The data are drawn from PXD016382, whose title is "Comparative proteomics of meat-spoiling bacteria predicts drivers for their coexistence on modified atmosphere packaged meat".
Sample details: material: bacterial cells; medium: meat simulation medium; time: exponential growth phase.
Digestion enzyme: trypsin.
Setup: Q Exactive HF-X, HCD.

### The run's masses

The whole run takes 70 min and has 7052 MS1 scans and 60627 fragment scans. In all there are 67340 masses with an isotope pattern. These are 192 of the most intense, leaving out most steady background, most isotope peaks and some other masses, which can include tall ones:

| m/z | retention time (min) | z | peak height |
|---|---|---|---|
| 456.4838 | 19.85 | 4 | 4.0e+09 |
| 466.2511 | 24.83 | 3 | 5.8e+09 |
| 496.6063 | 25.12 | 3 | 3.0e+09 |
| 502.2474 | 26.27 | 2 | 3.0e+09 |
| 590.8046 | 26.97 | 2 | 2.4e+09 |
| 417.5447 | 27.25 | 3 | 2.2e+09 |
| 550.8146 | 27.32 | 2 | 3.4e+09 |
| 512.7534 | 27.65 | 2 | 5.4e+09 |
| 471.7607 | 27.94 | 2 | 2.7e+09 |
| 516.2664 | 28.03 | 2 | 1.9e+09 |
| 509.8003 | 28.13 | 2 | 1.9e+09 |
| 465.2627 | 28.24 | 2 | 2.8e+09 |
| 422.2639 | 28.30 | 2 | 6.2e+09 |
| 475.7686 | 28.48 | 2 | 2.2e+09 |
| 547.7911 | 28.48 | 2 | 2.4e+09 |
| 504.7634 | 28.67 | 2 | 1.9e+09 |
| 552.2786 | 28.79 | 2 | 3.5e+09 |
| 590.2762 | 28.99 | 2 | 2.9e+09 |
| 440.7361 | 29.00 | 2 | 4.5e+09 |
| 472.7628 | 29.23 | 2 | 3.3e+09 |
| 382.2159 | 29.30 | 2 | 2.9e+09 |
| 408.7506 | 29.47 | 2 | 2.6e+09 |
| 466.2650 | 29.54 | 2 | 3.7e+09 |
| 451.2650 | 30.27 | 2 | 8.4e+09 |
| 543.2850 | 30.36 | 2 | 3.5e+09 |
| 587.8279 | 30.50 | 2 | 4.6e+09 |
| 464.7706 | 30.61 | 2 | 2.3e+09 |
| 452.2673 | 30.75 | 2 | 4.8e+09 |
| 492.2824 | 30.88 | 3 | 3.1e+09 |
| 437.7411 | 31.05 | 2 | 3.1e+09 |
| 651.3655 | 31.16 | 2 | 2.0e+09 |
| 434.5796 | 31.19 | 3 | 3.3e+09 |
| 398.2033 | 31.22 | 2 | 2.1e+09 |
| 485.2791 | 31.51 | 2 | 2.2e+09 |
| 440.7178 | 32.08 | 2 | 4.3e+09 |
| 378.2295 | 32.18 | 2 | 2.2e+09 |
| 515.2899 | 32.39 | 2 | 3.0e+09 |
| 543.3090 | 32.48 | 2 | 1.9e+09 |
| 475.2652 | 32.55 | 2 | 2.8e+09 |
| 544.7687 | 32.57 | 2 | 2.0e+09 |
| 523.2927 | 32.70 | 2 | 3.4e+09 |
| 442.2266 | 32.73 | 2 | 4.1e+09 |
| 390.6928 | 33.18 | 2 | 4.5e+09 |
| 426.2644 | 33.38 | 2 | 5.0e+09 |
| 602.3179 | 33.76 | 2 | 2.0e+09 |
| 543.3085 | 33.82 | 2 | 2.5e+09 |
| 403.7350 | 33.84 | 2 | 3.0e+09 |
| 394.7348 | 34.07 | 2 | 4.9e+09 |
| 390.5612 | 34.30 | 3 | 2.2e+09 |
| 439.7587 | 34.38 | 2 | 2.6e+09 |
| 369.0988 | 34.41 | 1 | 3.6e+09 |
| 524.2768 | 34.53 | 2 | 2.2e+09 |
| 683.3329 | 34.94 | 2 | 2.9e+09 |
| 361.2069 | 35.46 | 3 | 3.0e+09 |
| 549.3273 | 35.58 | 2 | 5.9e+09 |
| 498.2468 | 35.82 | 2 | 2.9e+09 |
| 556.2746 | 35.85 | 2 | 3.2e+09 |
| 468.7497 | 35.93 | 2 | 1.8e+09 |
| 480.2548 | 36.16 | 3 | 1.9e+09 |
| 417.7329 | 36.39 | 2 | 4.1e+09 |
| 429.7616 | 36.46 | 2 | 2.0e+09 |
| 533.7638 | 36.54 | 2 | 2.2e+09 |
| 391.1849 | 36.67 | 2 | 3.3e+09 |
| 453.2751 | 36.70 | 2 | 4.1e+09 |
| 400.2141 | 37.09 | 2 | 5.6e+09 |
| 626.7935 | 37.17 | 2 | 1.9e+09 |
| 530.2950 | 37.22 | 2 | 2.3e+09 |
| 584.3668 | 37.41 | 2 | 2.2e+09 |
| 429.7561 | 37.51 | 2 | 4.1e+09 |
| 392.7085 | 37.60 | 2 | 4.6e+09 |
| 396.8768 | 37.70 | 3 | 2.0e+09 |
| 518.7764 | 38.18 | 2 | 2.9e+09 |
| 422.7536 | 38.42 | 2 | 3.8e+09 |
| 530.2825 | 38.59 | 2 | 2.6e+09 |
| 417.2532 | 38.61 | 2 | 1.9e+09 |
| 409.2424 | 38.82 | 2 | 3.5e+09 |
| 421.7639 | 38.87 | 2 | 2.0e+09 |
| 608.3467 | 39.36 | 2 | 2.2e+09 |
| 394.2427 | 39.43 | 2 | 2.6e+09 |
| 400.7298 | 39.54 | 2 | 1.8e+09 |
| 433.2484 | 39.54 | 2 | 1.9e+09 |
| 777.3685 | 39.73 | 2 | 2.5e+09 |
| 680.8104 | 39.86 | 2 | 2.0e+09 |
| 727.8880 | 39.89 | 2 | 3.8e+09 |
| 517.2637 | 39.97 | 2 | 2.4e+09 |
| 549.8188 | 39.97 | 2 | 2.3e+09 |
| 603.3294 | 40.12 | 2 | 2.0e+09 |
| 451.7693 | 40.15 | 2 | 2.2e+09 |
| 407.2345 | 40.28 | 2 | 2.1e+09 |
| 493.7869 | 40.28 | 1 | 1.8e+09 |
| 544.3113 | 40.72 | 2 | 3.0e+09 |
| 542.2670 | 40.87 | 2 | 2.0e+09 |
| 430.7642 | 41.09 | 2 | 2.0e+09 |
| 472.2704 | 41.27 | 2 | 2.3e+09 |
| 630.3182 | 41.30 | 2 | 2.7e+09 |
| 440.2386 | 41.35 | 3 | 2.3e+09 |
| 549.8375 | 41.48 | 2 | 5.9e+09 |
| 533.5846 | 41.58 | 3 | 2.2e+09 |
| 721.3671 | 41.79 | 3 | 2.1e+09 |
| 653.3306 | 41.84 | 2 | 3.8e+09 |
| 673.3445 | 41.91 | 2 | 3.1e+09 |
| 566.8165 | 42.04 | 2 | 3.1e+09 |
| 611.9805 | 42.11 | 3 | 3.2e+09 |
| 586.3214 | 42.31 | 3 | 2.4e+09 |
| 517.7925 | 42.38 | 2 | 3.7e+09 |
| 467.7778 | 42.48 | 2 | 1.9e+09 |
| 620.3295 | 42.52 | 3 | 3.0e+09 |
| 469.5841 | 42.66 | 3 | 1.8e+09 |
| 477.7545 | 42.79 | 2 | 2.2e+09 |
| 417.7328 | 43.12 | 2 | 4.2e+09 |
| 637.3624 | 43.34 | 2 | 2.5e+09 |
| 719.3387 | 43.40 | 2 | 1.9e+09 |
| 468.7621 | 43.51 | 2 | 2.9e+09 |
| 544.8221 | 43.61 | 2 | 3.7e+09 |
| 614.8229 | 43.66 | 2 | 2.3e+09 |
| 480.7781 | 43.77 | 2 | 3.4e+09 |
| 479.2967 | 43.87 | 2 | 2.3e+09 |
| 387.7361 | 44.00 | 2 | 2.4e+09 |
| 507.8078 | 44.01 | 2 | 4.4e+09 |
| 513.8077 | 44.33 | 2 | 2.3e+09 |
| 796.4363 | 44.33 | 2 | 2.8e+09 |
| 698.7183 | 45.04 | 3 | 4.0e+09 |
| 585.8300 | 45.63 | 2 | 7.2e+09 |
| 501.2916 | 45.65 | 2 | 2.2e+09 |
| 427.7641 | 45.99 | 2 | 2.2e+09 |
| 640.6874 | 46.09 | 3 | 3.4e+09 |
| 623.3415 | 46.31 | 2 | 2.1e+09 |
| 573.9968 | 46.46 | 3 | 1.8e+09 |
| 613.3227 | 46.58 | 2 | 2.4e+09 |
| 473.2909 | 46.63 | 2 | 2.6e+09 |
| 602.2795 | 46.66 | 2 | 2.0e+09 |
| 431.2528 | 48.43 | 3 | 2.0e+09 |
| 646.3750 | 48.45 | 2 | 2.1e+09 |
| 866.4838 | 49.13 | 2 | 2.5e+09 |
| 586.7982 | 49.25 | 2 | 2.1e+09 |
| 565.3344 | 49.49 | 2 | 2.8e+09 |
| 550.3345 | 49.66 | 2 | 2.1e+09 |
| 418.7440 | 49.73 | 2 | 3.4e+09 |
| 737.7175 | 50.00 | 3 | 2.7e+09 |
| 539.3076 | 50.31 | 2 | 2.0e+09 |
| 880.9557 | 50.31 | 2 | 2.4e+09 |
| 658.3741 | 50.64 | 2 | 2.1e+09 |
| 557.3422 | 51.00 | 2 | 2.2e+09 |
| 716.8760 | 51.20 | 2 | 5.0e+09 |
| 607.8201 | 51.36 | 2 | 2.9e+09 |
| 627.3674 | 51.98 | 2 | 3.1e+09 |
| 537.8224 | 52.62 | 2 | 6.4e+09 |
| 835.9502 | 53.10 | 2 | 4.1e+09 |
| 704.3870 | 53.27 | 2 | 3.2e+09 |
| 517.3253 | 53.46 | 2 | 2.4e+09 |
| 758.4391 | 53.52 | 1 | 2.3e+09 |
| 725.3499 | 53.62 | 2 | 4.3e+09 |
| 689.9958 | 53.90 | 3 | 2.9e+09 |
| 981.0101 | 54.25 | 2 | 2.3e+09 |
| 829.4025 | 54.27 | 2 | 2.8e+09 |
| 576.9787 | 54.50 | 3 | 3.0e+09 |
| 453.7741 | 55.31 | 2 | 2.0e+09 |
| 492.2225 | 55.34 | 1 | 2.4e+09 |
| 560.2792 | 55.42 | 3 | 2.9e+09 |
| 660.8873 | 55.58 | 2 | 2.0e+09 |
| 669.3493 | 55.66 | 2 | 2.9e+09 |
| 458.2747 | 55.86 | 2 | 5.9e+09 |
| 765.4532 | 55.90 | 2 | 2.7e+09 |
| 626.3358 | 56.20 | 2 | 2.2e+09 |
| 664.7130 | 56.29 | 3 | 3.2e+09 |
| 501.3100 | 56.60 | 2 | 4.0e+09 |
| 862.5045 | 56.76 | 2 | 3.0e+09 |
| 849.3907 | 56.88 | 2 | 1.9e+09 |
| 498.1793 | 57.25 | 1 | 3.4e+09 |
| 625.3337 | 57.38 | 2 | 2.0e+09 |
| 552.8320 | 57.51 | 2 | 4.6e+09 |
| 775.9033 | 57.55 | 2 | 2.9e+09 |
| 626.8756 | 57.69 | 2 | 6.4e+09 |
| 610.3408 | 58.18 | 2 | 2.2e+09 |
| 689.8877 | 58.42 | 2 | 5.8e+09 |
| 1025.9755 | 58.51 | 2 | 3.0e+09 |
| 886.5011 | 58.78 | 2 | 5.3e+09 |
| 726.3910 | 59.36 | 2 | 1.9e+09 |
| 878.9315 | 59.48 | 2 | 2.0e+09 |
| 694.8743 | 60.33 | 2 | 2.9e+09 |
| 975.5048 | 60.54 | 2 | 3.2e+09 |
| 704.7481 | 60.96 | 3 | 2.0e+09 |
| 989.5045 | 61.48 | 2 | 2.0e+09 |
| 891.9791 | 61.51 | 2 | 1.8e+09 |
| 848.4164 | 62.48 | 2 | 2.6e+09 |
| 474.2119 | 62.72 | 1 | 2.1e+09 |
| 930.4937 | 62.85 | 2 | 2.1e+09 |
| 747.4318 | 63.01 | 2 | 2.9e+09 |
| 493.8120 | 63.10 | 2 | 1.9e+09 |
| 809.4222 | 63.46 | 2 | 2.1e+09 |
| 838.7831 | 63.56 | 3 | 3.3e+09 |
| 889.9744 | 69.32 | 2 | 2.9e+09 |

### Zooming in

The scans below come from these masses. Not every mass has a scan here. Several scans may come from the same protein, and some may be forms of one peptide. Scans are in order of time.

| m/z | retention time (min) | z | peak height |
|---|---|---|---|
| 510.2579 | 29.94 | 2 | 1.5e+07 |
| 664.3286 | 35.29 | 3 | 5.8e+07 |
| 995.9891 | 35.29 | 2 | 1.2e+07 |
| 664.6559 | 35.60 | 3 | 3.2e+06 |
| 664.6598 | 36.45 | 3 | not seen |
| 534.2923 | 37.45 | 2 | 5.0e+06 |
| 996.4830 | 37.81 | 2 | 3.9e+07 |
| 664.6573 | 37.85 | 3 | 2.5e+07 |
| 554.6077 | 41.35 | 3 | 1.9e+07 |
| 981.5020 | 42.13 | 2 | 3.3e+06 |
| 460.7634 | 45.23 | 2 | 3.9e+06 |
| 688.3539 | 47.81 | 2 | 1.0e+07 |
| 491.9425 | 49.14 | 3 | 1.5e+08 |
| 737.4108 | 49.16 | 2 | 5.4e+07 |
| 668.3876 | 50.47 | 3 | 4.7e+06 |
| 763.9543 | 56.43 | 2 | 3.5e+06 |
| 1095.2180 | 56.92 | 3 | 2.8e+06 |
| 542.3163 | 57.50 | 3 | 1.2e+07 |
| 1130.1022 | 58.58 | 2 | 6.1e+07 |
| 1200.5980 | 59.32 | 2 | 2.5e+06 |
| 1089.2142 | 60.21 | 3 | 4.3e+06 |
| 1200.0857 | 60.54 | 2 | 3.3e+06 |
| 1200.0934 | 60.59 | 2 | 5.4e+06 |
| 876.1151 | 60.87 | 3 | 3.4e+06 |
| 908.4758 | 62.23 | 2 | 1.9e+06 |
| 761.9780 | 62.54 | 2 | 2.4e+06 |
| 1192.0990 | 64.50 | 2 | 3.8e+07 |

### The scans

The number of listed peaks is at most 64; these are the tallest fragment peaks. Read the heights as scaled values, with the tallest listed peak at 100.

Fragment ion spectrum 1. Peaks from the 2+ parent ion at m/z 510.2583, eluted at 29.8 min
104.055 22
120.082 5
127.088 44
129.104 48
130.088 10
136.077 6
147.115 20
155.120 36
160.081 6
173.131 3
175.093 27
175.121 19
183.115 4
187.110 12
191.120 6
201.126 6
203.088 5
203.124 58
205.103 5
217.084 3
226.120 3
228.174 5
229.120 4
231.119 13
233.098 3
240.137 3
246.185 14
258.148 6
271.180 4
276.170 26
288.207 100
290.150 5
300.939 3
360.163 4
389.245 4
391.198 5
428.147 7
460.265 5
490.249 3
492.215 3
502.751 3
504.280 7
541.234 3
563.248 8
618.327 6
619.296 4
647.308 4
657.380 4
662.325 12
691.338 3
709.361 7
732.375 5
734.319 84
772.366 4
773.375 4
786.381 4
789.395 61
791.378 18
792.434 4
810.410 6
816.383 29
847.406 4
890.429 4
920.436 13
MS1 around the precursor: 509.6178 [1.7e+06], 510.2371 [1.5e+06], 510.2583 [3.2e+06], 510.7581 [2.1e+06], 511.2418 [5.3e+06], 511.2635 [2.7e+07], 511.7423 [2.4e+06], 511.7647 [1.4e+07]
Explained peaks:
- 175.121: y1
- 276.170: y2
- 391.198: y3
- 504.280: y4
- 618.327: y5
- 732.375: y6
- 789.395: y7
- 920.436: y8
- 231.119: b2
- 772.366: y7-NH3
- 203.124: a2
- 104.055: imm M
- 773.375: y7-NH3 isotope
Interpretation: VMGNNLDTR 99%

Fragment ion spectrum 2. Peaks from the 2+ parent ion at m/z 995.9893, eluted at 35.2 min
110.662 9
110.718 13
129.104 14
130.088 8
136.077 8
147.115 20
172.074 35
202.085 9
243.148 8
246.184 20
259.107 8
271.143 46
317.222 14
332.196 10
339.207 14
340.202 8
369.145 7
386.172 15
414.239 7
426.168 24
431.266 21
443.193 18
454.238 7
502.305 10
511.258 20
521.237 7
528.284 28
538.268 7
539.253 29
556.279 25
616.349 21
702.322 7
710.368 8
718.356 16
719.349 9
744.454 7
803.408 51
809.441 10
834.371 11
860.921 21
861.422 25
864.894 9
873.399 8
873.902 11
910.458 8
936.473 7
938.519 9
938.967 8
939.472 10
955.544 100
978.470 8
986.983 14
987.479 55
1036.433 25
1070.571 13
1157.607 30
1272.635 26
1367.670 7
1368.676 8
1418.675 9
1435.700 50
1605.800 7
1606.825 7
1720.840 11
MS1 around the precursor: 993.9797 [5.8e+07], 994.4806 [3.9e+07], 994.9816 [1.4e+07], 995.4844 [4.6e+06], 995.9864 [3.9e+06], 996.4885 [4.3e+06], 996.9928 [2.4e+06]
Explained peaks:
- 147.115: y1
- 246.184: y2
- 317.222: y3
- 431.266: y4
- 502.305: y5
- 616.349: y6
- 955.544: y9
- 1070.571: y10
- 1157.607: y11
- 1272.635: y12
- 1435.700: y13
- 718.356: y13++
- 1605.800: y15
- 803.408: y15++
- 1720.840: y16
- 860.921: y16++
- 910.458: y17++
- 938.967: y18++
- 172.074: b2
- 271.143: b3
- 386.172: b4
- 443.193: b5
- 556.279: b6
- 719.349: b7
- 834.371: b8
- 1036.433: b10
- 873.399: b17++
- 129.104: y1-H2O
- 130.088: y1-NH3
- 414.239: y4-NH3
- 938.519: y9-NH3
- 1418.675: y13-NH3
- 369.145: b4-NH3
- 426.168: b5-NH3
- 538.268: b6-H2O
- 539.253: b6-NH3
- 702.322: b7-NH3
- 864.894: b17-NH3++
- 243.148: a3
- 528.284: a6
- 986.983: precursor-H2O++
- 987.479: precursor-NH3++
- 340.202: internal PNK
- 136.077: imm Y
- 861.422: y16++ isotope
- 873.902: b17++ isotope
- 939.472: y18++ isotope
Interpretation: NGVDGIYDSDPNKNANAVK 99%

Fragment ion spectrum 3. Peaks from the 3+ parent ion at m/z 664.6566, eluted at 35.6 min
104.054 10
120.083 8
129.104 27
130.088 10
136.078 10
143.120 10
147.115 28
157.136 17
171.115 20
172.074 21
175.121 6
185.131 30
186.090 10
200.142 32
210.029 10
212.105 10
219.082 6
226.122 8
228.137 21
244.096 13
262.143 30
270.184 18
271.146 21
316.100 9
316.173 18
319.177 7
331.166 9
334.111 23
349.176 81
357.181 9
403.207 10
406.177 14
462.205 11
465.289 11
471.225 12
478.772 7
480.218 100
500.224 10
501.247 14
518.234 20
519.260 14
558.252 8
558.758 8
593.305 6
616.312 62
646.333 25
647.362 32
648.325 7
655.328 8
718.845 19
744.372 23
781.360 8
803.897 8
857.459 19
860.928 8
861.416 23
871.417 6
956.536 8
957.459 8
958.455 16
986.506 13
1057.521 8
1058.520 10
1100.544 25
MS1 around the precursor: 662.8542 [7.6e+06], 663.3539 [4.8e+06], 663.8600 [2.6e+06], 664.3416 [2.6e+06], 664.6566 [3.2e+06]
Explained peaks:
- 147.115: y1
- 956.536: y9
- 478.772: y9++
- 718.845: y13++
- 803.897: y15++
- 861.416: y16++
- 172.074: b2
- 271.146: b3
- 129.104: y1-H2O
- 130.088: y1-NH3
- 136.078: imm Y
Interpretation: NGVDGIYDSDPNKN[+0.9840]ANAVK 35%; NGVDGIYDSDPN[+0.9840]KNANAVK 30%; NGVDGIYDSDPNKNAN[+0.9840]AVK 20%
The doubt is over which residue is modified.

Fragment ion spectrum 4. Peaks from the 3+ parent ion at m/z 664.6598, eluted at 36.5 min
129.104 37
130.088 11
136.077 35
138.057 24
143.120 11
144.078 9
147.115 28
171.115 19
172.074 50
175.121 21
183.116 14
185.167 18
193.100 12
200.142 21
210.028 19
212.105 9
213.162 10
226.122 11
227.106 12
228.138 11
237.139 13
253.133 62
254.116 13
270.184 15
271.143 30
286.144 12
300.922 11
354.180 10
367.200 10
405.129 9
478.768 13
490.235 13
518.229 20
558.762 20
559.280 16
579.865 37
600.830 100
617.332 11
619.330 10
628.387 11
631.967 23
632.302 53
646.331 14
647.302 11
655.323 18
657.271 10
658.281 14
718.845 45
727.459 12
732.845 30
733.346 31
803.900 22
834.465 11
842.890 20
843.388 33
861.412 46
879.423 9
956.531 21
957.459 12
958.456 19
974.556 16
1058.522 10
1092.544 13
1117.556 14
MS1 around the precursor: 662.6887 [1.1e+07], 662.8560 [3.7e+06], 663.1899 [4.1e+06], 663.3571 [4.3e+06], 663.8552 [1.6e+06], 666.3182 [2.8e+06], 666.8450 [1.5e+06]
Explained peaks:
- 147.115: y1
- 617.332: y6
- 956.531: y9
- 478.768: y9++
- 718.845: y13++
- 803.900: y15++
- 861.412: y16++
- 172.074: b2
- 271.143: b3
- 129.104: y1-H2O
- 130.088: y1-NH3
- 253.133: b3-H2O
- 254.116: b3-NH3
- 144.078: a2
- 286.144: internal DGI
- 136.077: imm Y
Interpretation: NGVDGIYDSDPNKN[+0.9840]ANAVK 50%; NGVDGIYDSDPNKNAN[+0.9840]AVK 35%
The doubt is over which residue is modified.

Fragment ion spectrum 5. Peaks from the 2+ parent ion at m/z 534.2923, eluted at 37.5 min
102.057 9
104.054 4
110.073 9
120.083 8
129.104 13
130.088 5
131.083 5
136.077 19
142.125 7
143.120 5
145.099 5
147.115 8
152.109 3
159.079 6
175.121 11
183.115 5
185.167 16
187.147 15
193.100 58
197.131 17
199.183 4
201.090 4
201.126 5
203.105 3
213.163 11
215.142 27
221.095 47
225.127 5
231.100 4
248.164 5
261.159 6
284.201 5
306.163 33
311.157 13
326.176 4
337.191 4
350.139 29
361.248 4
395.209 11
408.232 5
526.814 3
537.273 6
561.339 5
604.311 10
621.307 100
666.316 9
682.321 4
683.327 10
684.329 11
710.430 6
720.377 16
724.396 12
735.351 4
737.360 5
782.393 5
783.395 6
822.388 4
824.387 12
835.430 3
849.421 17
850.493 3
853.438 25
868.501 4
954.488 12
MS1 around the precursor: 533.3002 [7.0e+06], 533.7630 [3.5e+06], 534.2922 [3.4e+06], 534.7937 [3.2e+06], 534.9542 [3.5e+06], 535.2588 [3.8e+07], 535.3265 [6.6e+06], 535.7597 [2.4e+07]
Explained peaks:
- 147.115: y1
- 248.164: y2
- 361.248: y3
- 724.396: y6
- 853.438: y7
- 954.488: y8
- 215.142: b2
- 129.104: y1-H2O
- 130.088: y1-NH3
- 835.430: y7-H2O
- 197.131: b2-H2O
- 326.176: b3-H2O
- 187.147: a2
- 102.057: imm E
- 136.077: imm Y
Interpretation: LTEYAEITK 95%
Likely co-fragmented peptide: ELSAEEFNK, charge 2, m/z 533.76; its peaks: y2 261.159, y3 408.232, y4 537.273, y5 666.316, y6 737.360, y7 824.387

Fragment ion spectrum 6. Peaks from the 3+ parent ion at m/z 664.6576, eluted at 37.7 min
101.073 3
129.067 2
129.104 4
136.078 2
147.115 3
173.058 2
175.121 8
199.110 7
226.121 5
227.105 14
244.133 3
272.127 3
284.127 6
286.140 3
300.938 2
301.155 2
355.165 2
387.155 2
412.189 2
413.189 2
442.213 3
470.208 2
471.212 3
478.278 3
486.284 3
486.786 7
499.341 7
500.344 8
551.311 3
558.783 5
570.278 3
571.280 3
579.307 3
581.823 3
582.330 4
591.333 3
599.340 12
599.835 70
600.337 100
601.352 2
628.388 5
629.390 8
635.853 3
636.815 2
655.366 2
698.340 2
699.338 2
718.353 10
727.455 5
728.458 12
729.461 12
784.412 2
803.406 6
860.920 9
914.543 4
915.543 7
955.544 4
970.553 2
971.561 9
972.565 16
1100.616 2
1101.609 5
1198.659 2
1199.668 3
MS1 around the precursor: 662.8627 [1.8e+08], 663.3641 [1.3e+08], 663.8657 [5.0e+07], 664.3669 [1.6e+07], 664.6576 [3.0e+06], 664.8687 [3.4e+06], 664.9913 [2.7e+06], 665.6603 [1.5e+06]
Compared with scan 2, this peptide measures about 0.99 Da heavier. Recurring here: scan 2's y1, y9, y13++, y15++ and y16++. Shifted by that mass: that scan's b2 to 173.058, b3 to 272.127, b4 to 387.155.
Explained peaks:
- 147.115: y1
- 955.544: y9
- 478.278: y9++
- 579.307: y11++
- 636.815: y12++
- 718.353: y13++
- 803.406: y15++
- 860.920: y16++
- 173.058: b2
- 272.127: b3
- 387.155: b4
- 129.104: y1-H2O
- 244.133: a3
- 136.078: imm Y
Interpretation: N[+0.9840]GVDGIYDSDPNKNANAVK 90%

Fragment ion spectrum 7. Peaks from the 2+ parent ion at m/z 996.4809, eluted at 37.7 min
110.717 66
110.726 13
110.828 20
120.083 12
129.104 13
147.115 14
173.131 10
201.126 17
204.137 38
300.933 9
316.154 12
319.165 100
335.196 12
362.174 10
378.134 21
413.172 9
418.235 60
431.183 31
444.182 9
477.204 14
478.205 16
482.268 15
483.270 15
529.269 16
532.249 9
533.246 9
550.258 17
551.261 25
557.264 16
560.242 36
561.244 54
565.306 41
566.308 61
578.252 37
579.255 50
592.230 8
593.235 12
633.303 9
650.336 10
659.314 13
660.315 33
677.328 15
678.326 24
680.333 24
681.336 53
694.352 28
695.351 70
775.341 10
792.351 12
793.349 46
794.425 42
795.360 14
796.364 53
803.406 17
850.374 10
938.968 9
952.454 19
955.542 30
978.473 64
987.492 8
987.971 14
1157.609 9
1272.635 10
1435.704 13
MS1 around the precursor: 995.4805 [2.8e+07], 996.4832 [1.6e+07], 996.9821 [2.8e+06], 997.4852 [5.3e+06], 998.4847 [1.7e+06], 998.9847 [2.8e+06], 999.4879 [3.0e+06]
The same neutral mass as scan 6, at another charge and at about the same time. The peaks in common include that scan's y1, y9 and y15++.
Explained peaks:
- 147.115: y1
- 955.542: y9
- 1157.609: y11
- 1272.635: y12
- 1435.704: y13
- 803.406: y15++
- 938.968: y18++
- 444.182: b5
- 557.264: b6
- 129.104: y1-H2O
- 529.269: a6
- 987.971: precursor-NH3++
Interpretation: N[+0.9840]GVDGIYDSDPNKNANAVK 90%

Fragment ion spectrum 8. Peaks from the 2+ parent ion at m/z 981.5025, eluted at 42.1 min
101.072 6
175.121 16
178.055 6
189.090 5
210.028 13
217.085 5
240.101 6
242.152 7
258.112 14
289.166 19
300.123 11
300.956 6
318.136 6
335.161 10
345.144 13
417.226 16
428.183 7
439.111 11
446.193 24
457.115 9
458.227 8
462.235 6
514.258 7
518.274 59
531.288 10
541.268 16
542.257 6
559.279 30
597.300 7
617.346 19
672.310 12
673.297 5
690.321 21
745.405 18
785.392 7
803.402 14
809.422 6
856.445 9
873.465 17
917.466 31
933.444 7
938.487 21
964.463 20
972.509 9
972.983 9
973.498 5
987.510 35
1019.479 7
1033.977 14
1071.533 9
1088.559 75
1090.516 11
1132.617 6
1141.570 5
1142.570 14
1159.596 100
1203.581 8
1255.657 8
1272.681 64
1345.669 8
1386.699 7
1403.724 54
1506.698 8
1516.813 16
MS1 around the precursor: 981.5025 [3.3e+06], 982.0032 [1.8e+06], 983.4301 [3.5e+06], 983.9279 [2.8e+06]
Explained peaks:
- 175.121: y1
- 289.166: y2
- 417.226: y3
- 518.274: y4
- 617.346: y5
- 745.405: y6
- 873.465: y7
- 987.510: y8
- 1088.559: y9
- 1159.596: y10
- 1272.681: y11
- 1403.724: y12
- 1516.813: y13
- 189.090: b2
- 318.136: b3
- 446.193: b4
- 559.279: b5
- 690.321: b6
- 803.402: b7
- 1345.669: b12
- 1142.570: y10-NH3
- 1255.657: y11-NH3
- 1386.699: y12-NH3
- 300.123: b3-H2O
- 428.183: b4-H2O
- 541.268: b5-H2O
- 542.257: b5-NH3
- 672.310: b6-H2O
- 673.297: b6-NH3
- 785.392: b7-H2O
- 1071.533: b10-H2O
- 531.288: a5
- 972.983: precursor-NH3++
- 217.085: internal SE
- 240.101: internal EQ-H2O
- 242.152: internal QL
- 258.112: internal EQ
- 345.144: internal SEQ
- 458.227: internal SEQL
- 101.072: imm Q
Interpretation: TSEQLMLATNQQVTQNR 99%

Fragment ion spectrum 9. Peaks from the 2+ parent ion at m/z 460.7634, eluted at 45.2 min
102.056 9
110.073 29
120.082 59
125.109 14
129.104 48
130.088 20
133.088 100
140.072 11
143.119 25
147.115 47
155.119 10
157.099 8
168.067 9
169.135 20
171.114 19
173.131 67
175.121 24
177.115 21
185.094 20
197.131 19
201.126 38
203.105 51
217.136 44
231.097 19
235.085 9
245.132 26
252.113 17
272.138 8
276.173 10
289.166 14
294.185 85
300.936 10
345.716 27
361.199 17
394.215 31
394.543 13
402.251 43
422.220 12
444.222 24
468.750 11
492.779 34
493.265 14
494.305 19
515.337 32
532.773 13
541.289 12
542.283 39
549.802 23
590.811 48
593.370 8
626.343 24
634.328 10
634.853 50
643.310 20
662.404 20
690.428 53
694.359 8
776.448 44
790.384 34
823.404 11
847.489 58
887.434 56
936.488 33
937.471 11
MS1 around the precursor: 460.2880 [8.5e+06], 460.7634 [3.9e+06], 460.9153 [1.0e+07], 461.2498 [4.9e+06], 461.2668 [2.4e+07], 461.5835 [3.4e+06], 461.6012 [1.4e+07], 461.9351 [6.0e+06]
Explained peaks:
- 147.115: y1
- 494.305: y4
- 593.370: y5
- 690.428: y6
- 345.716: y6++
- 231.097: b2
- 129.104: y1-H2O
- 130.088: y1-NH3
- 643.310: b6-H2O
- 203.105: a2
- 102.056: imm E
- 120.082: imm F
Interpretation: TEPVFSLK 99%
Likely co-fragmented peptide: IGINHANFLINR, charge 3, m/z 461.27; its peaks: b2 171.114, y1 175.121, y2 289.166, y3 402.251, y4 515.337, y5 662.404, y6 776.448, y7 847.489

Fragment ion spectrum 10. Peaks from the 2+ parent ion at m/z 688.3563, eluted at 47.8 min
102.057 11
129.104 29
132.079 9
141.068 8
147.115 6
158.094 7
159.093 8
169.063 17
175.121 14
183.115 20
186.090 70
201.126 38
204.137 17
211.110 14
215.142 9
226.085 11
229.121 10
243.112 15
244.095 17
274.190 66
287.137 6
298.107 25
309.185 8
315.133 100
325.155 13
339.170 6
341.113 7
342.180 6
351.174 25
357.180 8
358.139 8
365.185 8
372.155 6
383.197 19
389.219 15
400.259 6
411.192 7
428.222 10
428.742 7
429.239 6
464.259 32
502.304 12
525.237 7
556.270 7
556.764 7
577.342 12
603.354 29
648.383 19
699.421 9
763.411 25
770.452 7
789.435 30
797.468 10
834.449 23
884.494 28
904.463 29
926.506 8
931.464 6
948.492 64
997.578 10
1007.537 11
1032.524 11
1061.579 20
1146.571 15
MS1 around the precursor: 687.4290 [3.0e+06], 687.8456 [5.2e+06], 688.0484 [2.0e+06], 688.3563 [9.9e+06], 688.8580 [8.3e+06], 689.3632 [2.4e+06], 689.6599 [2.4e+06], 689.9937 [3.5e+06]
Explained peaks:
- 147.115: y1
- 204.137: y2
- 351.174: y3
- 464.259: y4
- 577.342: y5
- 648.383: y6
- 763.411: y7
- 834.449: y8
- 948.492: y9
- 1061.579: y10
- 186.090: b2
- 315.133: b3
- 428.222: b4
- 129.104: y1-H2O
- 400.259: y4-CH4SO
- 770.452: y8-CH4SO
- 884.494: y9-CH4SO
- 931.464: y9-NH3
- 997.578: y10-CH4SO
- 169.063: b2-NH3
- 298.107: b3-NH3
- 411.192: b4-NH3
- 525.237: b5-NH3
- 1007.537: b10-H2O
- 158.094: a2
- 287.137: a3
- 226.085: internal NE-H2O
- 244.095: internal NE
- 339.170: internal NEI-H2O
- 357.180: internal NEI
- 372.155: internal NADA
- 102.057: imm E
Interpretation: ANEINADAILM[+15.9949]GK 99%
Likely co-fragmented peptide: EVNQDWTLDVR, charge 2, m/z 687.84; its peaks: y1 175.121, b2 229.121, y2 274.190, y3 389.219, y4 502.304, y5 603.354, y6 789.435, y7 904.463, y8 1032.524, y9 1146.571

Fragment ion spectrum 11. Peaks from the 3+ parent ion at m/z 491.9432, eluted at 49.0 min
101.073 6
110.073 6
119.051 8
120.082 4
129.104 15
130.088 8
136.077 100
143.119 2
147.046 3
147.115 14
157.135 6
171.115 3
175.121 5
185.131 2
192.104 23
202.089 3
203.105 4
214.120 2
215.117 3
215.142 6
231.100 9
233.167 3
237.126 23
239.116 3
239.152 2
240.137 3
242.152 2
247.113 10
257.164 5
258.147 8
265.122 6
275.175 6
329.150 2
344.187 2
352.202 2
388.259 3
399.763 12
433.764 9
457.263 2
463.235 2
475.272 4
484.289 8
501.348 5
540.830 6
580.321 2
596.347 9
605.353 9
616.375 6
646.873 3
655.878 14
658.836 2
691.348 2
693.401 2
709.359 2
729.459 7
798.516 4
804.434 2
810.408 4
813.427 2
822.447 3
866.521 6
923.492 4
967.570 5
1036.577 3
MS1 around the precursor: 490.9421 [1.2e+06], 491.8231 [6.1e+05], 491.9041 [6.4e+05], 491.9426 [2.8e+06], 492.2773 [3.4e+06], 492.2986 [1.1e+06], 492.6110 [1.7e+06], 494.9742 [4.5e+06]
Explained peaks:
- 147.115: y1
- 275.175: y2
- 388.259: y3
- 501.348: y4
- 616.375: y5
- 729.459: y6
- 866.521: y7
- 433.764: y7++
- 967.570: y8
- 484.289: y8++
- 540.830: y9++
- 605.353: y10++
- 655.878: y11++
- 265.122: b2
- 129.104: y1-H2O
- 130.088: y1-NH3
- 257.164: y2-H2O
- 258.147: y2-NH3
- 596.347: y10-H2O++
- 646.873: y11-H2O++
- 247.113: b2-H2O
- 237.126: a2
- 203.105: internal TE-CO
- 215.142: internal LT
- 231.100: internal TE
- 239.116: internal TH
- 242.152: internal LQ
- 344.187: internal TEL
- 352.202: internal LTH
- 101.073: imm Q
- 110.073: imm H
- 136.077: imm Y
Interpretation: YTELTHLDILQK 99%

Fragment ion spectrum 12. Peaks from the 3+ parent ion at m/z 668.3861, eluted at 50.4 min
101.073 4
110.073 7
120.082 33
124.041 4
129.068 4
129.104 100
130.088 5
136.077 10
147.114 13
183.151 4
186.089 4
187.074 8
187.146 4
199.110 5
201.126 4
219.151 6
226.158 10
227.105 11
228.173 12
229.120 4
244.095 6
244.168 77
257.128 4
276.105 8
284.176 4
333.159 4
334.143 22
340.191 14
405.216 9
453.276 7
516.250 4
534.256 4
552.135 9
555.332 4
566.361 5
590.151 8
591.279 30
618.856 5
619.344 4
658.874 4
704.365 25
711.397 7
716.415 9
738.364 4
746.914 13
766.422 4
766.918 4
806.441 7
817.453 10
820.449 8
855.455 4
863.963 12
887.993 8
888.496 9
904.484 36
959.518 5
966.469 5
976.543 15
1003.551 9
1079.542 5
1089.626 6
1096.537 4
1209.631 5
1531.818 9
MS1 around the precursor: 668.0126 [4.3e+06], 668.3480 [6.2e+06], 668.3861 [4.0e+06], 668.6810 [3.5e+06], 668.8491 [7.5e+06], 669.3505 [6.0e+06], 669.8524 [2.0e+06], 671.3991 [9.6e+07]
Explained peaks:
- 147.114: y1
- 244.168: y2
- 1096.537: y10
- 1209.631: y11
- 887.993: y16++
- 228.173: b2
- 129.104: y1-H2O
- 130.088: y1-NH3
- 226.158: y2-H2O
- 340.191: internal PEL
- 453.276: internal PELL
- 566.361: internal PELLL
- 110.073: imm H
- 888.496: y16++ isotope
Interpretation: VKPELLLLDEHTAALDPK as its M+1 isotope 85%

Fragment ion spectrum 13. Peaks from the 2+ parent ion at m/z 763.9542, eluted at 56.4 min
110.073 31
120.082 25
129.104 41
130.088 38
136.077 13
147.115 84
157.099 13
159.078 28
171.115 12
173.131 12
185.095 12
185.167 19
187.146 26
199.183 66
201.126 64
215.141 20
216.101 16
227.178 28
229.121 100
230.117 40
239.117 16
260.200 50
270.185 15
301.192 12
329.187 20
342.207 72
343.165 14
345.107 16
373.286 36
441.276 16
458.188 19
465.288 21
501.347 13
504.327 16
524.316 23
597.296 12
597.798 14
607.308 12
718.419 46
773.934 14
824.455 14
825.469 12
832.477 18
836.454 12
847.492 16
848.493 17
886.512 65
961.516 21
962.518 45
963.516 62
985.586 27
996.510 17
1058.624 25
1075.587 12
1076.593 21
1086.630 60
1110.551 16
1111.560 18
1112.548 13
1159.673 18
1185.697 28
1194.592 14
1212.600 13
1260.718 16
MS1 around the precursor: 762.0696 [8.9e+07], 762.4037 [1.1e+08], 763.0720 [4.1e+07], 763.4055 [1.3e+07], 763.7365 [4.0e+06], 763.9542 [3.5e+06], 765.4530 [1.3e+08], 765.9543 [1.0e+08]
Explained peaks:
- 147.115: y1
- 260.200: y2
- 373.286: y3
- 501.347: y4
- 886.512: y8
- 985.586: y9
- 1086.630: y10
- 1185.697: y11
- 229.121: b2
- 342.207: b3
- 441.276: b4
- 129.104: y1-H2O
- 130.088: y1-NH3
- 524.316: b5-H2O
- 201.126: a2
Interpretation: DIIVTVGDNVQILK 99%

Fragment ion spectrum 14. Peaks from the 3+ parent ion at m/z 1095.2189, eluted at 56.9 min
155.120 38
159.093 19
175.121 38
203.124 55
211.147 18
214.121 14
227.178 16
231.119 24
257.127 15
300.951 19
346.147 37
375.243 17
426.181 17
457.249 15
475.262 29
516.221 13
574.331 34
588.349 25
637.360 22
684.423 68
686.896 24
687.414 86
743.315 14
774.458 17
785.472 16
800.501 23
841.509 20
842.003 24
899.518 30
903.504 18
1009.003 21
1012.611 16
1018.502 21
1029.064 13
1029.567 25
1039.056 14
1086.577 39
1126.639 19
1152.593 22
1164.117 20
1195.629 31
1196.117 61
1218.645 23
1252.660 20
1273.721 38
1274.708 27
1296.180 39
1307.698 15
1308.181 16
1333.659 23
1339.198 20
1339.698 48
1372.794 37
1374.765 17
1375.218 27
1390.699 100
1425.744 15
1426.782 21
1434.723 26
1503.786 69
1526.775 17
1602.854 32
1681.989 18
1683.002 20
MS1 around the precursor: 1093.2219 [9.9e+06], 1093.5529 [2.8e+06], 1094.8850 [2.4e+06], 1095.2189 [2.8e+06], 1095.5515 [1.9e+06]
Explained peaks:
- 175.121: y1
- 684.423: y6
- 785.472: y7
- 899.518: y8
- 1012.611: y9
- 1126.639: y10
- 1273.721: y11
- 637.360: y11++
- 1372.794: y12
- 686.896: y12++
- 1681.989: y15
- 841.509: y15++
- 1029.567: y18++
- 1152.593: y20++
- 1196.117: y21++
- 1252.660: y22++
- 1296.180: y23++
- 1339.698: y24++
- 1375.218: y25++
- 1425.744: y26++
- 1526.775: y28++
- 231.119: b2
- 346.147: b3
- 1164.117: y21-CH4SO++
- 516.221: b5-H2O
- 203.124: a2
- 1683.002: y15 isotope
Interpretation: VMDSTASSLSMDNN[+0.9840]M[+15.9949]PLVVFNLNTPGNLKR as its M+1 isotope 45%; VMDSTASSLSMDN[+0.9840]NM[+15.9949]PLVVFNLNTPGNLKR as its M+1 isotope 40%; VMDSTASSLSMDNNM[+15.9949]PLVVFNLNTPGNLKR as its M+2 isotope 5%
The 1 Da shift has two readings: isotope or deamidation.

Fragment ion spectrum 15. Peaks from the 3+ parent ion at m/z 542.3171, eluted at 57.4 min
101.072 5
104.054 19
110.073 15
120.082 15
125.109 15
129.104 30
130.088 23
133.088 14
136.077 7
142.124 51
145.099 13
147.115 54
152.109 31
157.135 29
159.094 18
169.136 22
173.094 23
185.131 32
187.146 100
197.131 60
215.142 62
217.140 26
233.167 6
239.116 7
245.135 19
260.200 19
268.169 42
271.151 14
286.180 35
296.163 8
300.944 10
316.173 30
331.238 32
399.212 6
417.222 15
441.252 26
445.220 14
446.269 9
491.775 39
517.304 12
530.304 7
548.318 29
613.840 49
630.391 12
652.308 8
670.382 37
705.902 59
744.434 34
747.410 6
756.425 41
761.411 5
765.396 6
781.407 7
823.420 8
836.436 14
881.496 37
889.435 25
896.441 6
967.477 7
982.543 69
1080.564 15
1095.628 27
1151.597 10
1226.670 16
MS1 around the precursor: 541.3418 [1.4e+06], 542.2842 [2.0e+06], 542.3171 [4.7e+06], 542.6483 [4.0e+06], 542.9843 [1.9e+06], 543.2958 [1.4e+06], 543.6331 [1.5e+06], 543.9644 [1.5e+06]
Explained peaks:
- 147.115: y1
- 260.200: y2
- 331.238: y3
- 446.269: y4
- 517.304: y5
- 630.391: y6
- 982.543: y9
- 491.775: y9++
- 1095.628: y10
- 548.318: y10++
- 1226.670: y11
- 613.840: y11++
- 670.382: y12++
- 705.902: y13++
- 756.425: y14++
- 215.142: b2
- 286.180: b3
- 530.304: b5
- 881.496: b8
- 441.252: b8++
- 129.104: y1-H2O
- 130.088: y1-NH3
- 197.131: b2-H2O
- 268.169: b3-H2O
- 187.146: a2
- 145.099: internal TA-CO
- 157.135: internal AL-CO
- 173.094: internal TA
- 185.131: internal AL
- 217.140: internal LM-CO
- 239.116: internal TH
- 245.135: internal LM
- 316.173: internal ALM
- 417.222: internal TALM
- 104.054: imm M
- 110.073: imm H
Interpretation: LTALMITHNLADALK 99%

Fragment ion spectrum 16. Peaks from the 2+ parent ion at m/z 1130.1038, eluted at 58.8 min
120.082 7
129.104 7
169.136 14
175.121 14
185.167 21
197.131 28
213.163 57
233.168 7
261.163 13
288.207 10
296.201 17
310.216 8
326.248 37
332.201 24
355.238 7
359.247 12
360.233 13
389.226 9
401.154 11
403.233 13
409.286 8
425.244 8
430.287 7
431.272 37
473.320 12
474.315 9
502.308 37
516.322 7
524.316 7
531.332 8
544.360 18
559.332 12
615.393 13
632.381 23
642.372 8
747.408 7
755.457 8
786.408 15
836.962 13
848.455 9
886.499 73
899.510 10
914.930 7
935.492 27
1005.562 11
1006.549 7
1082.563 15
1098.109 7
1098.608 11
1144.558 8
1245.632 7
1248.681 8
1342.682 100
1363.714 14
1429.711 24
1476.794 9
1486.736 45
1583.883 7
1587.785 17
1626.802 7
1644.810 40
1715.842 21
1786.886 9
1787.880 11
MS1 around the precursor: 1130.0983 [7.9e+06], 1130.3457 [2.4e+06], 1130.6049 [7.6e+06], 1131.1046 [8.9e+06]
Explained peaks:
- 175.121: y1
- 288.207: y2
- 359.247: y3
- 430.287: y4
- 531.332: y5
- 632.381: y6
- 747.408: y7
- 848.455: y8
- 935.492: y9
- 1082.563: y10
- 1245.632: y11
- 1342.682: y12
- 1429.711: y13
- 1486.736: y14
- 1587.785: y15
- 1644.810: y16
- 1715.842: y17
- 1786.886: y18
- 213.163: b2
- 326.248: b3
- 473.320: b4
- 544.360: b5
- 615.393: b6
- 1626.802: y16-H2O
- 755.457: b8-H2O
- 899.510: b10-H2O
- 185.167: a2
- 233.168: internal IF-CO
- 261.163: internal IF
- 332.201: internal IFA
- 360.233: internal VIF
- 431.272: internal VIFA
- 120.082: imm F
- 1787.880: y18 isotope
Interpretation: IVIFAAGTGSPYFSTDTTAALR 99%

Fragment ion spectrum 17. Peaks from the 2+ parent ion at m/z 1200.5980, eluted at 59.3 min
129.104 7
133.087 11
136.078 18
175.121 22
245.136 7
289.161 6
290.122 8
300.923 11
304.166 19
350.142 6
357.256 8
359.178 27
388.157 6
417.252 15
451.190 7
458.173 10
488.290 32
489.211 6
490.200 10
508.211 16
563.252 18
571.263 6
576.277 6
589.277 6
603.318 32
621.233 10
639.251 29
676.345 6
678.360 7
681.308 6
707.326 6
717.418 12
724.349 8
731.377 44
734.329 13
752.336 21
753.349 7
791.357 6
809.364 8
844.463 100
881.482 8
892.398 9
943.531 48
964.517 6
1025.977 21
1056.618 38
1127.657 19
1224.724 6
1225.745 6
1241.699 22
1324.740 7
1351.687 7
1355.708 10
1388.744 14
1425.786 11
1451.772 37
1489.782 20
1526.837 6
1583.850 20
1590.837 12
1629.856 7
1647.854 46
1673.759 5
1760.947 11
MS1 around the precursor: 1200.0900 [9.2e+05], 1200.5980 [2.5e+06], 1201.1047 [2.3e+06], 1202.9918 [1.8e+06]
Explained peaks:
- 175.121: y1
- 304.166: y2
- 417.252: y3
- 488.290: y4
- 603.318: y5
- 731.377: y6
- 844.463: y7
- 943.531: y8
- 1056.618: y9
- 1127.657: y10
- 1241.699: y11
- 1388.744: y12
- 1489.782: y13
- 1590.837: y14
- 1647.854: y15
- 1760.947: y16
- 350.142: b3
- 451.190: b4
- 508.211: b5
- 639.251: b6
- 752.336: b7
- 809.364: b8
- 1324.740: y12-CH4SO
- 1425.786: y13-CH4SO
- 1526.837: y14-CH4SO
- 1583.850: y15-CH4SO
- 1629.856: y15-H2O
- 490.200: b5-H2O
- 734.329: b7-H2O
- 791.357: b8-H2O
- 892.398: b9-H2O
- 245.136: internal ML
- 290.122: internal TGM
- 359.178: internal GMLG
- 136.078: imm Y
Interpretation: ADYTGMLGTTM[+15.9949]NALVLQDALER as its M+1 isotope 99%

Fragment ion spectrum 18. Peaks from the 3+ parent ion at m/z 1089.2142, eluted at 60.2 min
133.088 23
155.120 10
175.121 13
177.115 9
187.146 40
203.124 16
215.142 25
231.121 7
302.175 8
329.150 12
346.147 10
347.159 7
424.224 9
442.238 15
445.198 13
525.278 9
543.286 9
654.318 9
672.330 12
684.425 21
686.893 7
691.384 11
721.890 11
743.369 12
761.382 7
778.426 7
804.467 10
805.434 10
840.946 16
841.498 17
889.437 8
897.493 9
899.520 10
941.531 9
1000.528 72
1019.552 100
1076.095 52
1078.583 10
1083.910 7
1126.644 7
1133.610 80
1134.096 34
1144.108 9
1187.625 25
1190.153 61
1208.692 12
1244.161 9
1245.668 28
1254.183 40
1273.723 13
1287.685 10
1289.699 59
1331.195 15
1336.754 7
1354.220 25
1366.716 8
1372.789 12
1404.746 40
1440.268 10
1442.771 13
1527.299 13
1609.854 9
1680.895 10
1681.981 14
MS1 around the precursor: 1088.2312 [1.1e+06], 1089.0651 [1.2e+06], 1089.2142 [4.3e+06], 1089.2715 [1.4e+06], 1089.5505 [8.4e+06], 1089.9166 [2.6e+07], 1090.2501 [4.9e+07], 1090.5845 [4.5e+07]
Explained peaks:
- 175.121: y1
- 684.425: y6
- 899.520: y8
- 1126.644: y10
- 1273.723: y11
- 1372.789: y12
- 686.893: y12++
- 1681.981: y15
- 841.498: y15++
- 1078.583: y19++
- 1144.108: y20++
- 1187.625: y21++
- 1244.161: y22++
- 1287.685: y23++
- 1331.195: y24++
- 1366.716: y25++
- 231.121: b2
- 346.147: b3
- 203.124: a2
Interpretation: VMDSTASSLSMDNNMPLVVFNLNTPGNLKR 90%

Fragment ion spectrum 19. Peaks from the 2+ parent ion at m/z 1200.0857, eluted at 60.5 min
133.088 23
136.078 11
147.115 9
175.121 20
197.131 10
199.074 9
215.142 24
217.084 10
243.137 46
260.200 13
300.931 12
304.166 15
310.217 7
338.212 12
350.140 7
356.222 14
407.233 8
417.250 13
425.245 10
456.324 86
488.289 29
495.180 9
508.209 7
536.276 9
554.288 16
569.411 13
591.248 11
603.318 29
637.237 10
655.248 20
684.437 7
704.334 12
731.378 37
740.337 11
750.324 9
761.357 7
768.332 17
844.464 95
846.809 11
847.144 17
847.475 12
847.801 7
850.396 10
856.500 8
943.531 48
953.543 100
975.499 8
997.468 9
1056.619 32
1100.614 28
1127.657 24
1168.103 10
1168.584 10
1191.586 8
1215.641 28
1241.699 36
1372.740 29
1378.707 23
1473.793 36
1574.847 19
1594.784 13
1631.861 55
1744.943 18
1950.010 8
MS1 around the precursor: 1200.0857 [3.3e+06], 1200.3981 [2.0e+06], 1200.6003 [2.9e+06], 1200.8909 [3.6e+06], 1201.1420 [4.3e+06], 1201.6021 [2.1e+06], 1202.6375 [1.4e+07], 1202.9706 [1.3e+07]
Explained peaks:
- 175.121: y1
- 304.166: y2
- 417.250: y3
- 488.289: y4
- 603.318: y5
- 731.378: y6
- 844.464: y7
- 943.531: y8
- 1056.619: y9
- 1127.657: y10
- 1241.699: y11
- 1372.740: y12
- 1473.793: y13
- 1574.847: y14
- 1631.861: y15
- 1744.943: y16
- 350.140: b3
- 508.209: b5
- 655.248: b6
- 768.332: b7
- 591.248: b6-CH4SO
- 637.237: b6-H2O
- 704.334: b7-CH4SO
- 750.324: b7-H2O
- 761.357: b8-CH4SO
- 740.337: a7
- 1168.103: precursor-CH4SO++
- 1191.586: precursor-NH3++
- 215.142: internal LE-CO
- 243.137: internal LE
- 136.078: imm Y
Interpretation: ADYTGM[+15.9949]LGTTMNALVLQDALER 90%

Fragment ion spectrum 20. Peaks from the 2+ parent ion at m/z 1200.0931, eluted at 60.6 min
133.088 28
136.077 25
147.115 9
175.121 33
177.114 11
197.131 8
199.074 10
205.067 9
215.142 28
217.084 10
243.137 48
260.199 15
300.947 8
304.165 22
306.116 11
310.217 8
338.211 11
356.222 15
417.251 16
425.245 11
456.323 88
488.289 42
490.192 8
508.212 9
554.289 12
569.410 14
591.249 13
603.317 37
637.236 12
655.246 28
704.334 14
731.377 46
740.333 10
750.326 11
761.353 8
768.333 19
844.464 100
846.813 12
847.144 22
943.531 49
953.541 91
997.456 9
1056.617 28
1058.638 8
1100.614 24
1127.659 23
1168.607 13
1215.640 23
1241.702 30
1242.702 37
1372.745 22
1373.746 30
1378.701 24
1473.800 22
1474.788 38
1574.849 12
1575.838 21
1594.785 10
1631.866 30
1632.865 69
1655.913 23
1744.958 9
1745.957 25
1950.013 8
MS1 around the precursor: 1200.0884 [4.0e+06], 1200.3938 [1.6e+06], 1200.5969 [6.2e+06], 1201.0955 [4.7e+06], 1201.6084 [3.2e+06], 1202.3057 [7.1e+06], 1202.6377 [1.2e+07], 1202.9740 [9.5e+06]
Same precursor as scan 19 and at about the same time. Recurring here: scan 19's y9, y10, y11, y12, y13, y14, y15 and y16.
Explained peaks:
- 175.121: y1
- 304.165: y2
- 417.251: y3
- 488.289: y4
- 603.317: y5
- 731.377: y6
- 844.464: y7
- 943.531: y8
- 1056.617: y9
- 1127.659: y10
- 1241.702: y11
- 1372.745: y12
- 1473.800: y13
- 1574.849: y14
- 1631.866: y15
- 1744.958: y16
- 508.212: b5
- 655.246: b6
- 768.333: b7
- 591.249: b6-CH4SO
- 637.236: b6-H2O
- 704.334: b7-CH4SO
- 750.326: b7-H2O
- 761.353: b8-CH4SO
- 740.333: a7
- 205.067: internal GM[+15.9949]
- 215.142: internal LE-CO
- 243.137: internal LE
- 306.116: internal TGM[+15.9949]
- 136.077: imm Y
- 1242.702: y11 isotope
- 1373.746: y12 isotope
Interpretation: ADYTGM[+15.9949]LGTTMNALVLQDALER 99%

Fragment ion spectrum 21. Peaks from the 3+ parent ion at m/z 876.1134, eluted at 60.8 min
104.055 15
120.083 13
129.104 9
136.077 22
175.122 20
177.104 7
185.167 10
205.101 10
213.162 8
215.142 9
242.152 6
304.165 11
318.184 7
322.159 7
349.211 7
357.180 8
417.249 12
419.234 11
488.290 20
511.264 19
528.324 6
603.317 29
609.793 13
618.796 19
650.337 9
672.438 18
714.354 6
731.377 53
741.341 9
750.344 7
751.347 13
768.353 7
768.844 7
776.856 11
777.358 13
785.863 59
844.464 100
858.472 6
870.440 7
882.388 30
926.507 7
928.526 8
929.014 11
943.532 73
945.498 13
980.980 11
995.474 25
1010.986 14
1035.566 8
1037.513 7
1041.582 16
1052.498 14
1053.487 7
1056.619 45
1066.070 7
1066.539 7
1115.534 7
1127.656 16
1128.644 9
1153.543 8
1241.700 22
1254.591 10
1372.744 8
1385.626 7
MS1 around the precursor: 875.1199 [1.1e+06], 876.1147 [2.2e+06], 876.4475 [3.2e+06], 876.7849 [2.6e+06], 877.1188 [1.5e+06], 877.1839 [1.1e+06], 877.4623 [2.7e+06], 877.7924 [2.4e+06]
Against scan 20, the neutral mass is about 227.15 Da heavier. Recurring here: scan 20's y5, y6, y7, y8, y9, y10, y11 and y12. Moved by the same mass: scan 20's b6 to 882.388 (b8 here), b7 to 995.474 (b9 here).
Explained peaks:
- 175.122: y1
- 304.165: y2
- 417.249: y3
- 488.290: y4
- 603.317: y5
- 731.377: y6
- 844.464: y7
- 943.532: y8
- 1056.619: y9
- 1127.656: y10
- 1241.700: y11
- 1372.744: y12
- 751.347: b7
- 882.388: b8
- 995.474: b9
- 1052.498: b10
- 1153.543: b11
- 1254.591: b12
- 1385.626: b13
- 750.344: b14++
- 785.863: b15++
- 714.354: y6-NH3
- 926.507: y8-NH3
- 618.796: b12-H2O++
- 741.341: b14-H2O++
- 776.856: b15-H2O++
- 870.440: precursor-NH3+++
- 185.167: internal LV-CO
- 213.162: internal LV
- 242.152: internal LQ
- 357.180: internal LQD
- 104.055: imm M
- 136.077: imm Y
- 777.358: b15-H2O++ isotope
Interpretation: SRADYTGMLGTTMNALVLQDALER 99%

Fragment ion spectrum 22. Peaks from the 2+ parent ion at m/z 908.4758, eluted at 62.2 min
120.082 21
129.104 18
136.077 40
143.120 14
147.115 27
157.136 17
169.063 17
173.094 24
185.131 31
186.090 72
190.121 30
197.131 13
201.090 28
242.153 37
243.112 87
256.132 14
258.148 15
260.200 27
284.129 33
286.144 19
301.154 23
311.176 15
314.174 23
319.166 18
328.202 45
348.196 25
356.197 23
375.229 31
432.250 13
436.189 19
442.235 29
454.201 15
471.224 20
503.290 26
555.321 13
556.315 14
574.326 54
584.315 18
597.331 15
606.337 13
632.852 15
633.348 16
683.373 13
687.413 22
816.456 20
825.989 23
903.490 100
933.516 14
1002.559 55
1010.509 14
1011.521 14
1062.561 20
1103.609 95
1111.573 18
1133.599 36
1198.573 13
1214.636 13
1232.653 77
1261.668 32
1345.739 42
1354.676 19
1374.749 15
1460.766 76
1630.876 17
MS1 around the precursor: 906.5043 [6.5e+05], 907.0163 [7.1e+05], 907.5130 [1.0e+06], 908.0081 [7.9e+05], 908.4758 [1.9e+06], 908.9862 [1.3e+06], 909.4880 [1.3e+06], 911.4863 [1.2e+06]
Explained peaks:
- 147.115: y1
- 260.200: y2
- 375.229: y3
- 503.290: y4
- 574.326: y5
- 687.413: y6
- 816.456: y7
- 903.490: y8
- 1002.559: y9
- 1103.609: y10
- 1232.653: y11
- 1345.739: y12
- 1460.766: y13
- 1630.876: y15
- 186.090: b2
- 243.112: b3
- 356.197: b4
- 471.224: b5
- 584.315: b6
- 129.104: y1-H2O
- 556.315: y5-H2O
- 1214.636: y11-H2O
- 169.063: b2-NH3
- 454.201: b5-NH3
- 328.202: a4
- 157.136: internal IA-CO
- 185.131: internal IA
- 286.144: internal GID
Interpretation: GQGIDLETVSEIAQDLK 90%
Likely co-fragmented peptide: AELQIQAEAMTAALVEK, charge 2, m/z 908.49; its peaks: b2 201.090, b3 314.174, b4 442.235, b5 555.321, y9 933.516, y10 1062.561, y11 1133.599, y12 1261.668, y13 1374.749

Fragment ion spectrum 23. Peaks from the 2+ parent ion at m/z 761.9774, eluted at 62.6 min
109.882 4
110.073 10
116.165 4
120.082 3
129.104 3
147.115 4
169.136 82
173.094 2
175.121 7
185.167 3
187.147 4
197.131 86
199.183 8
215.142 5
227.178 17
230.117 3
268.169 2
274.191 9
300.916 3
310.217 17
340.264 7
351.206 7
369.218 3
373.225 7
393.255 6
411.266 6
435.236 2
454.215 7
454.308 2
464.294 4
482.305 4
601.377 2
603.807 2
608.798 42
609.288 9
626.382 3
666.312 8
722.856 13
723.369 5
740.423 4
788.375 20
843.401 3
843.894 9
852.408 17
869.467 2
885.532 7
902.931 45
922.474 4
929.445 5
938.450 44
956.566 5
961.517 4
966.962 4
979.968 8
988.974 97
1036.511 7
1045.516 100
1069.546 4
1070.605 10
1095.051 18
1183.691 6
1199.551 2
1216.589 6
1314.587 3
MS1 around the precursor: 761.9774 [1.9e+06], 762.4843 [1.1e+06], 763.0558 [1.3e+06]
Explained peaks:
- 175.121: y1
- 274.191: y2
- 601.377: y5
- 885.532: y8
- 956.566: y9
- 1070.605: y10
- 1183.691: y11
- 227.178: b2
- 340.264: b3
- 199.183: a2
Interpretation: LLILNAGNIVLDVR 90%

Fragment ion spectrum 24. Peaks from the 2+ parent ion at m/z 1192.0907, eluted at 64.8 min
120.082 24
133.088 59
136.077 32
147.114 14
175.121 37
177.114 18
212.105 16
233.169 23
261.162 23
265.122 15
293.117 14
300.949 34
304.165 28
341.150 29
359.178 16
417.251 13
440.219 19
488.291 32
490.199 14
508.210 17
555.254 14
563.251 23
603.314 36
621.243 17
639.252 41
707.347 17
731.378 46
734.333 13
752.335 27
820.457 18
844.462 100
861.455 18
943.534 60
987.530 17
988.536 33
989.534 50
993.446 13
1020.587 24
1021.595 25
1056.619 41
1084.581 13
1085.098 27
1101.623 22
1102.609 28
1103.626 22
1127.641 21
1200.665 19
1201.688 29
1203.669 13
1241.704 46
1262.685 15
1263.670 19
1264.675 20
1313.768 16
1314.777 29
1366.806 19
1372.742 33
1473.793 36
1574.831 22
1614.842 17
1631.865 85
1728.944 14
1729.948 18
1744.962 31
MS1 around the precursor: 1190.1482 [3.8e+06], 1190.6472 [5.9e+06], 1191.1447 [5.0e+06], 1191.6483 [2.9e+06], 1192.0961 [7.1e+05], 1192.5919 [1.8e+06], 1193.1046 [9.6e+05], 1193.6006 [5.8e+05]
Against scan 19, this peptide measures about 15.99 Da lighter. Shared peaks include that scan's y8, y9, y11, y12, y13, y14, y15 and y16. Shifted by that mass: that scan's b6 to 639.252, b7 to 752.335.
Explained peaks:
- 175.121: y1
- 304.165: y2
- 417.251: y3
- 488.291: y4
- 603.314: y5
- 731.378: y6
- 844.462: y7
- 943.534: y8
- 1056.619: y9
- 1241.704: y11
- 1372.742: y12
- 1473.793: y13
- 1574.831: y14
- 1631.865: y15
- 1744.962: y16
- 508.210: b5
- 639.252: b6
- 752.335: b7
- 1614.842: y15-NH3
- 490.199: b5-H2O
- 621.243: b6-H2O
- 734.333: b7-H2O
- 993.446: b10-H2O
- 265.122: internal YT
- 359.178: internal GMLG
- 136.077: imm Y
Interpretation: ADYTGMLGTTMNALVLQDALER 90%

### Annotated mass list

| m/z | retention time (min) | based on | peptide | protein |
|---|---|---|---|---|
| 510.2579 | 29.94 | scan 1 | VMGNNLDTR | ATP-binding cassette domain-containing protein (A0AB35FWN8) |
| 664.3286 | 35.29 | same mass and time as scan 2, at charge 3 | NGVDGIYDSDPNKNANAVK | pyrH |
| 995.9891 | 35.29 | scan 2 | NGVDGIYDSDPNKNANAVK | pyrH |
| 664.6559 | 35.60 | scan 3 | NGVDGIYDSDPNKN[+0.9840]ANAVK (site uncertain) | pyrH |
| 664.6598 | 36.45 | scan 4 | NGVDGIYDSDPNKN[+0.9840]ANAVK (site uncertain) | pyrH |
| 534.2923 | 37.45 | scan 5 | LTEYAEITK | ATP-binding cassette domain-containing protein (A0AB35FWN8) |
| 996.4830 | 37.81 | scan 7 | N[+0.9840]GVDGIYDSDPNKNANAVK | pyrH |
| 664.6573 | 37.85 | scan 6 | N[+0.9840]GVDGIYDSDPNKNANAVK | pyrH |
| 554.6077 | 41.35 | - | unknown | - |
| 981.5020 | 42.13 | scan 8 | TSEQLMLATNQQVTQNR | ATP-binding cassette domain-containing protein (A0AB35FWN8) |
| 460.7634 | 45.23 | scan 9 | TEPVFSLK | ATP-binding cassette domain-containing protein (A0AB35FWN8) |
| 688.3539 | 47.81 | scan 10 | ANEINADAILM[+15.9949]GK | pyrH |
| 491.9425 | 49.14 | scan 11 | YTELTHLDILQK | pyrH |
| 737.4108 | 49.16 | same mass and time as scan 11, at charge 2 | YTELTHLDILQK | pyrH |
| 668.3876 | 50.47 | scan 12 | VKPELLLLDEHTAALDPK as its M+1 isotope | ATP-binding cassette domain-containing protein (A0AB35FWN8) |
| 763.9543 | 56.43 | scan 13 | DIIVTVGDNVQILK | ATP-binding cassette domain-containing protein (A0AB35FWN8) |
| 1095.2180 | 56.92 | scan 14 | VMDSTASSLSMDNN[+0.9840]M[+15.9949]PLVVFNLNTPGNLKR as its M+1 isotope (uncertain) | pyrH |
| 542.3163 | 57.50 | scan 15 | LTALMITHNLADALK | ATP-binding cassette domain-containing protein (A0AB35FWN8) |
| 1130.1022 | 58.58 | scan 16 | IVIFAAGTGSPYFSTDTTAALR | pyrH |
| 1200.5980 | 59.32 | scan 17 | ADYTGMLGTTM[+15.9949]NALVLQDALER as its M+1 isotope | pyrH |
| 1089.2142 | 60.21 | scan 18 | VMDSTASSLSMDNNMPLVVFNLNTPGNLKR | pyrH |
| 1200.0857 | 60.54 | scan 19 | ADYTGM[+15.9949]LGTTMNALVLQDALER | pyrH |
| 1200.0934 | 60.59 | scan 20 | ADYTGM[+15.9949]LGTTMNALVLQDALER | pyrH |
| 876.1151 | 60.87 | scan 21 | SRADYTGMLGTTMNALVLQDALER | pyrH |
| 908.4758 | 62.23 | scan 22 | GQGIDLETVSEIAQDLK | pyrH |
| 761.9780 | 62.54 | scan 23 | LLILNAGNIVLDVR | ATP-binding cassette domain-containing protein (A0AB35FWN8) |
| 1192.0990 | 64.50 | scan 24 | ADYTGMLGTTMNALVLQDALER | pyrH |

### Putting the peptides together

- Scans 1, 5, 8, 9, 12, 13, 15 and 23: 8 peptides of ATP-binding cassette domain-containing protein (KII88_00350, A0AB35FWN8). These scans cover residues 2-23, 125-142, 166-215 and 220-233 of its 251 residues.
- Scans 2, 3, 4, 6, 7, 10, 11, 14, 16, 17, 18, 19, 20, 21, 22 and 24: 8 peptides of Uridylate kinase (pyrH, A0ABS7V3X4). These scans cover residues 23-39, 71-94, 128-193 and 197-226 of its 241 residues.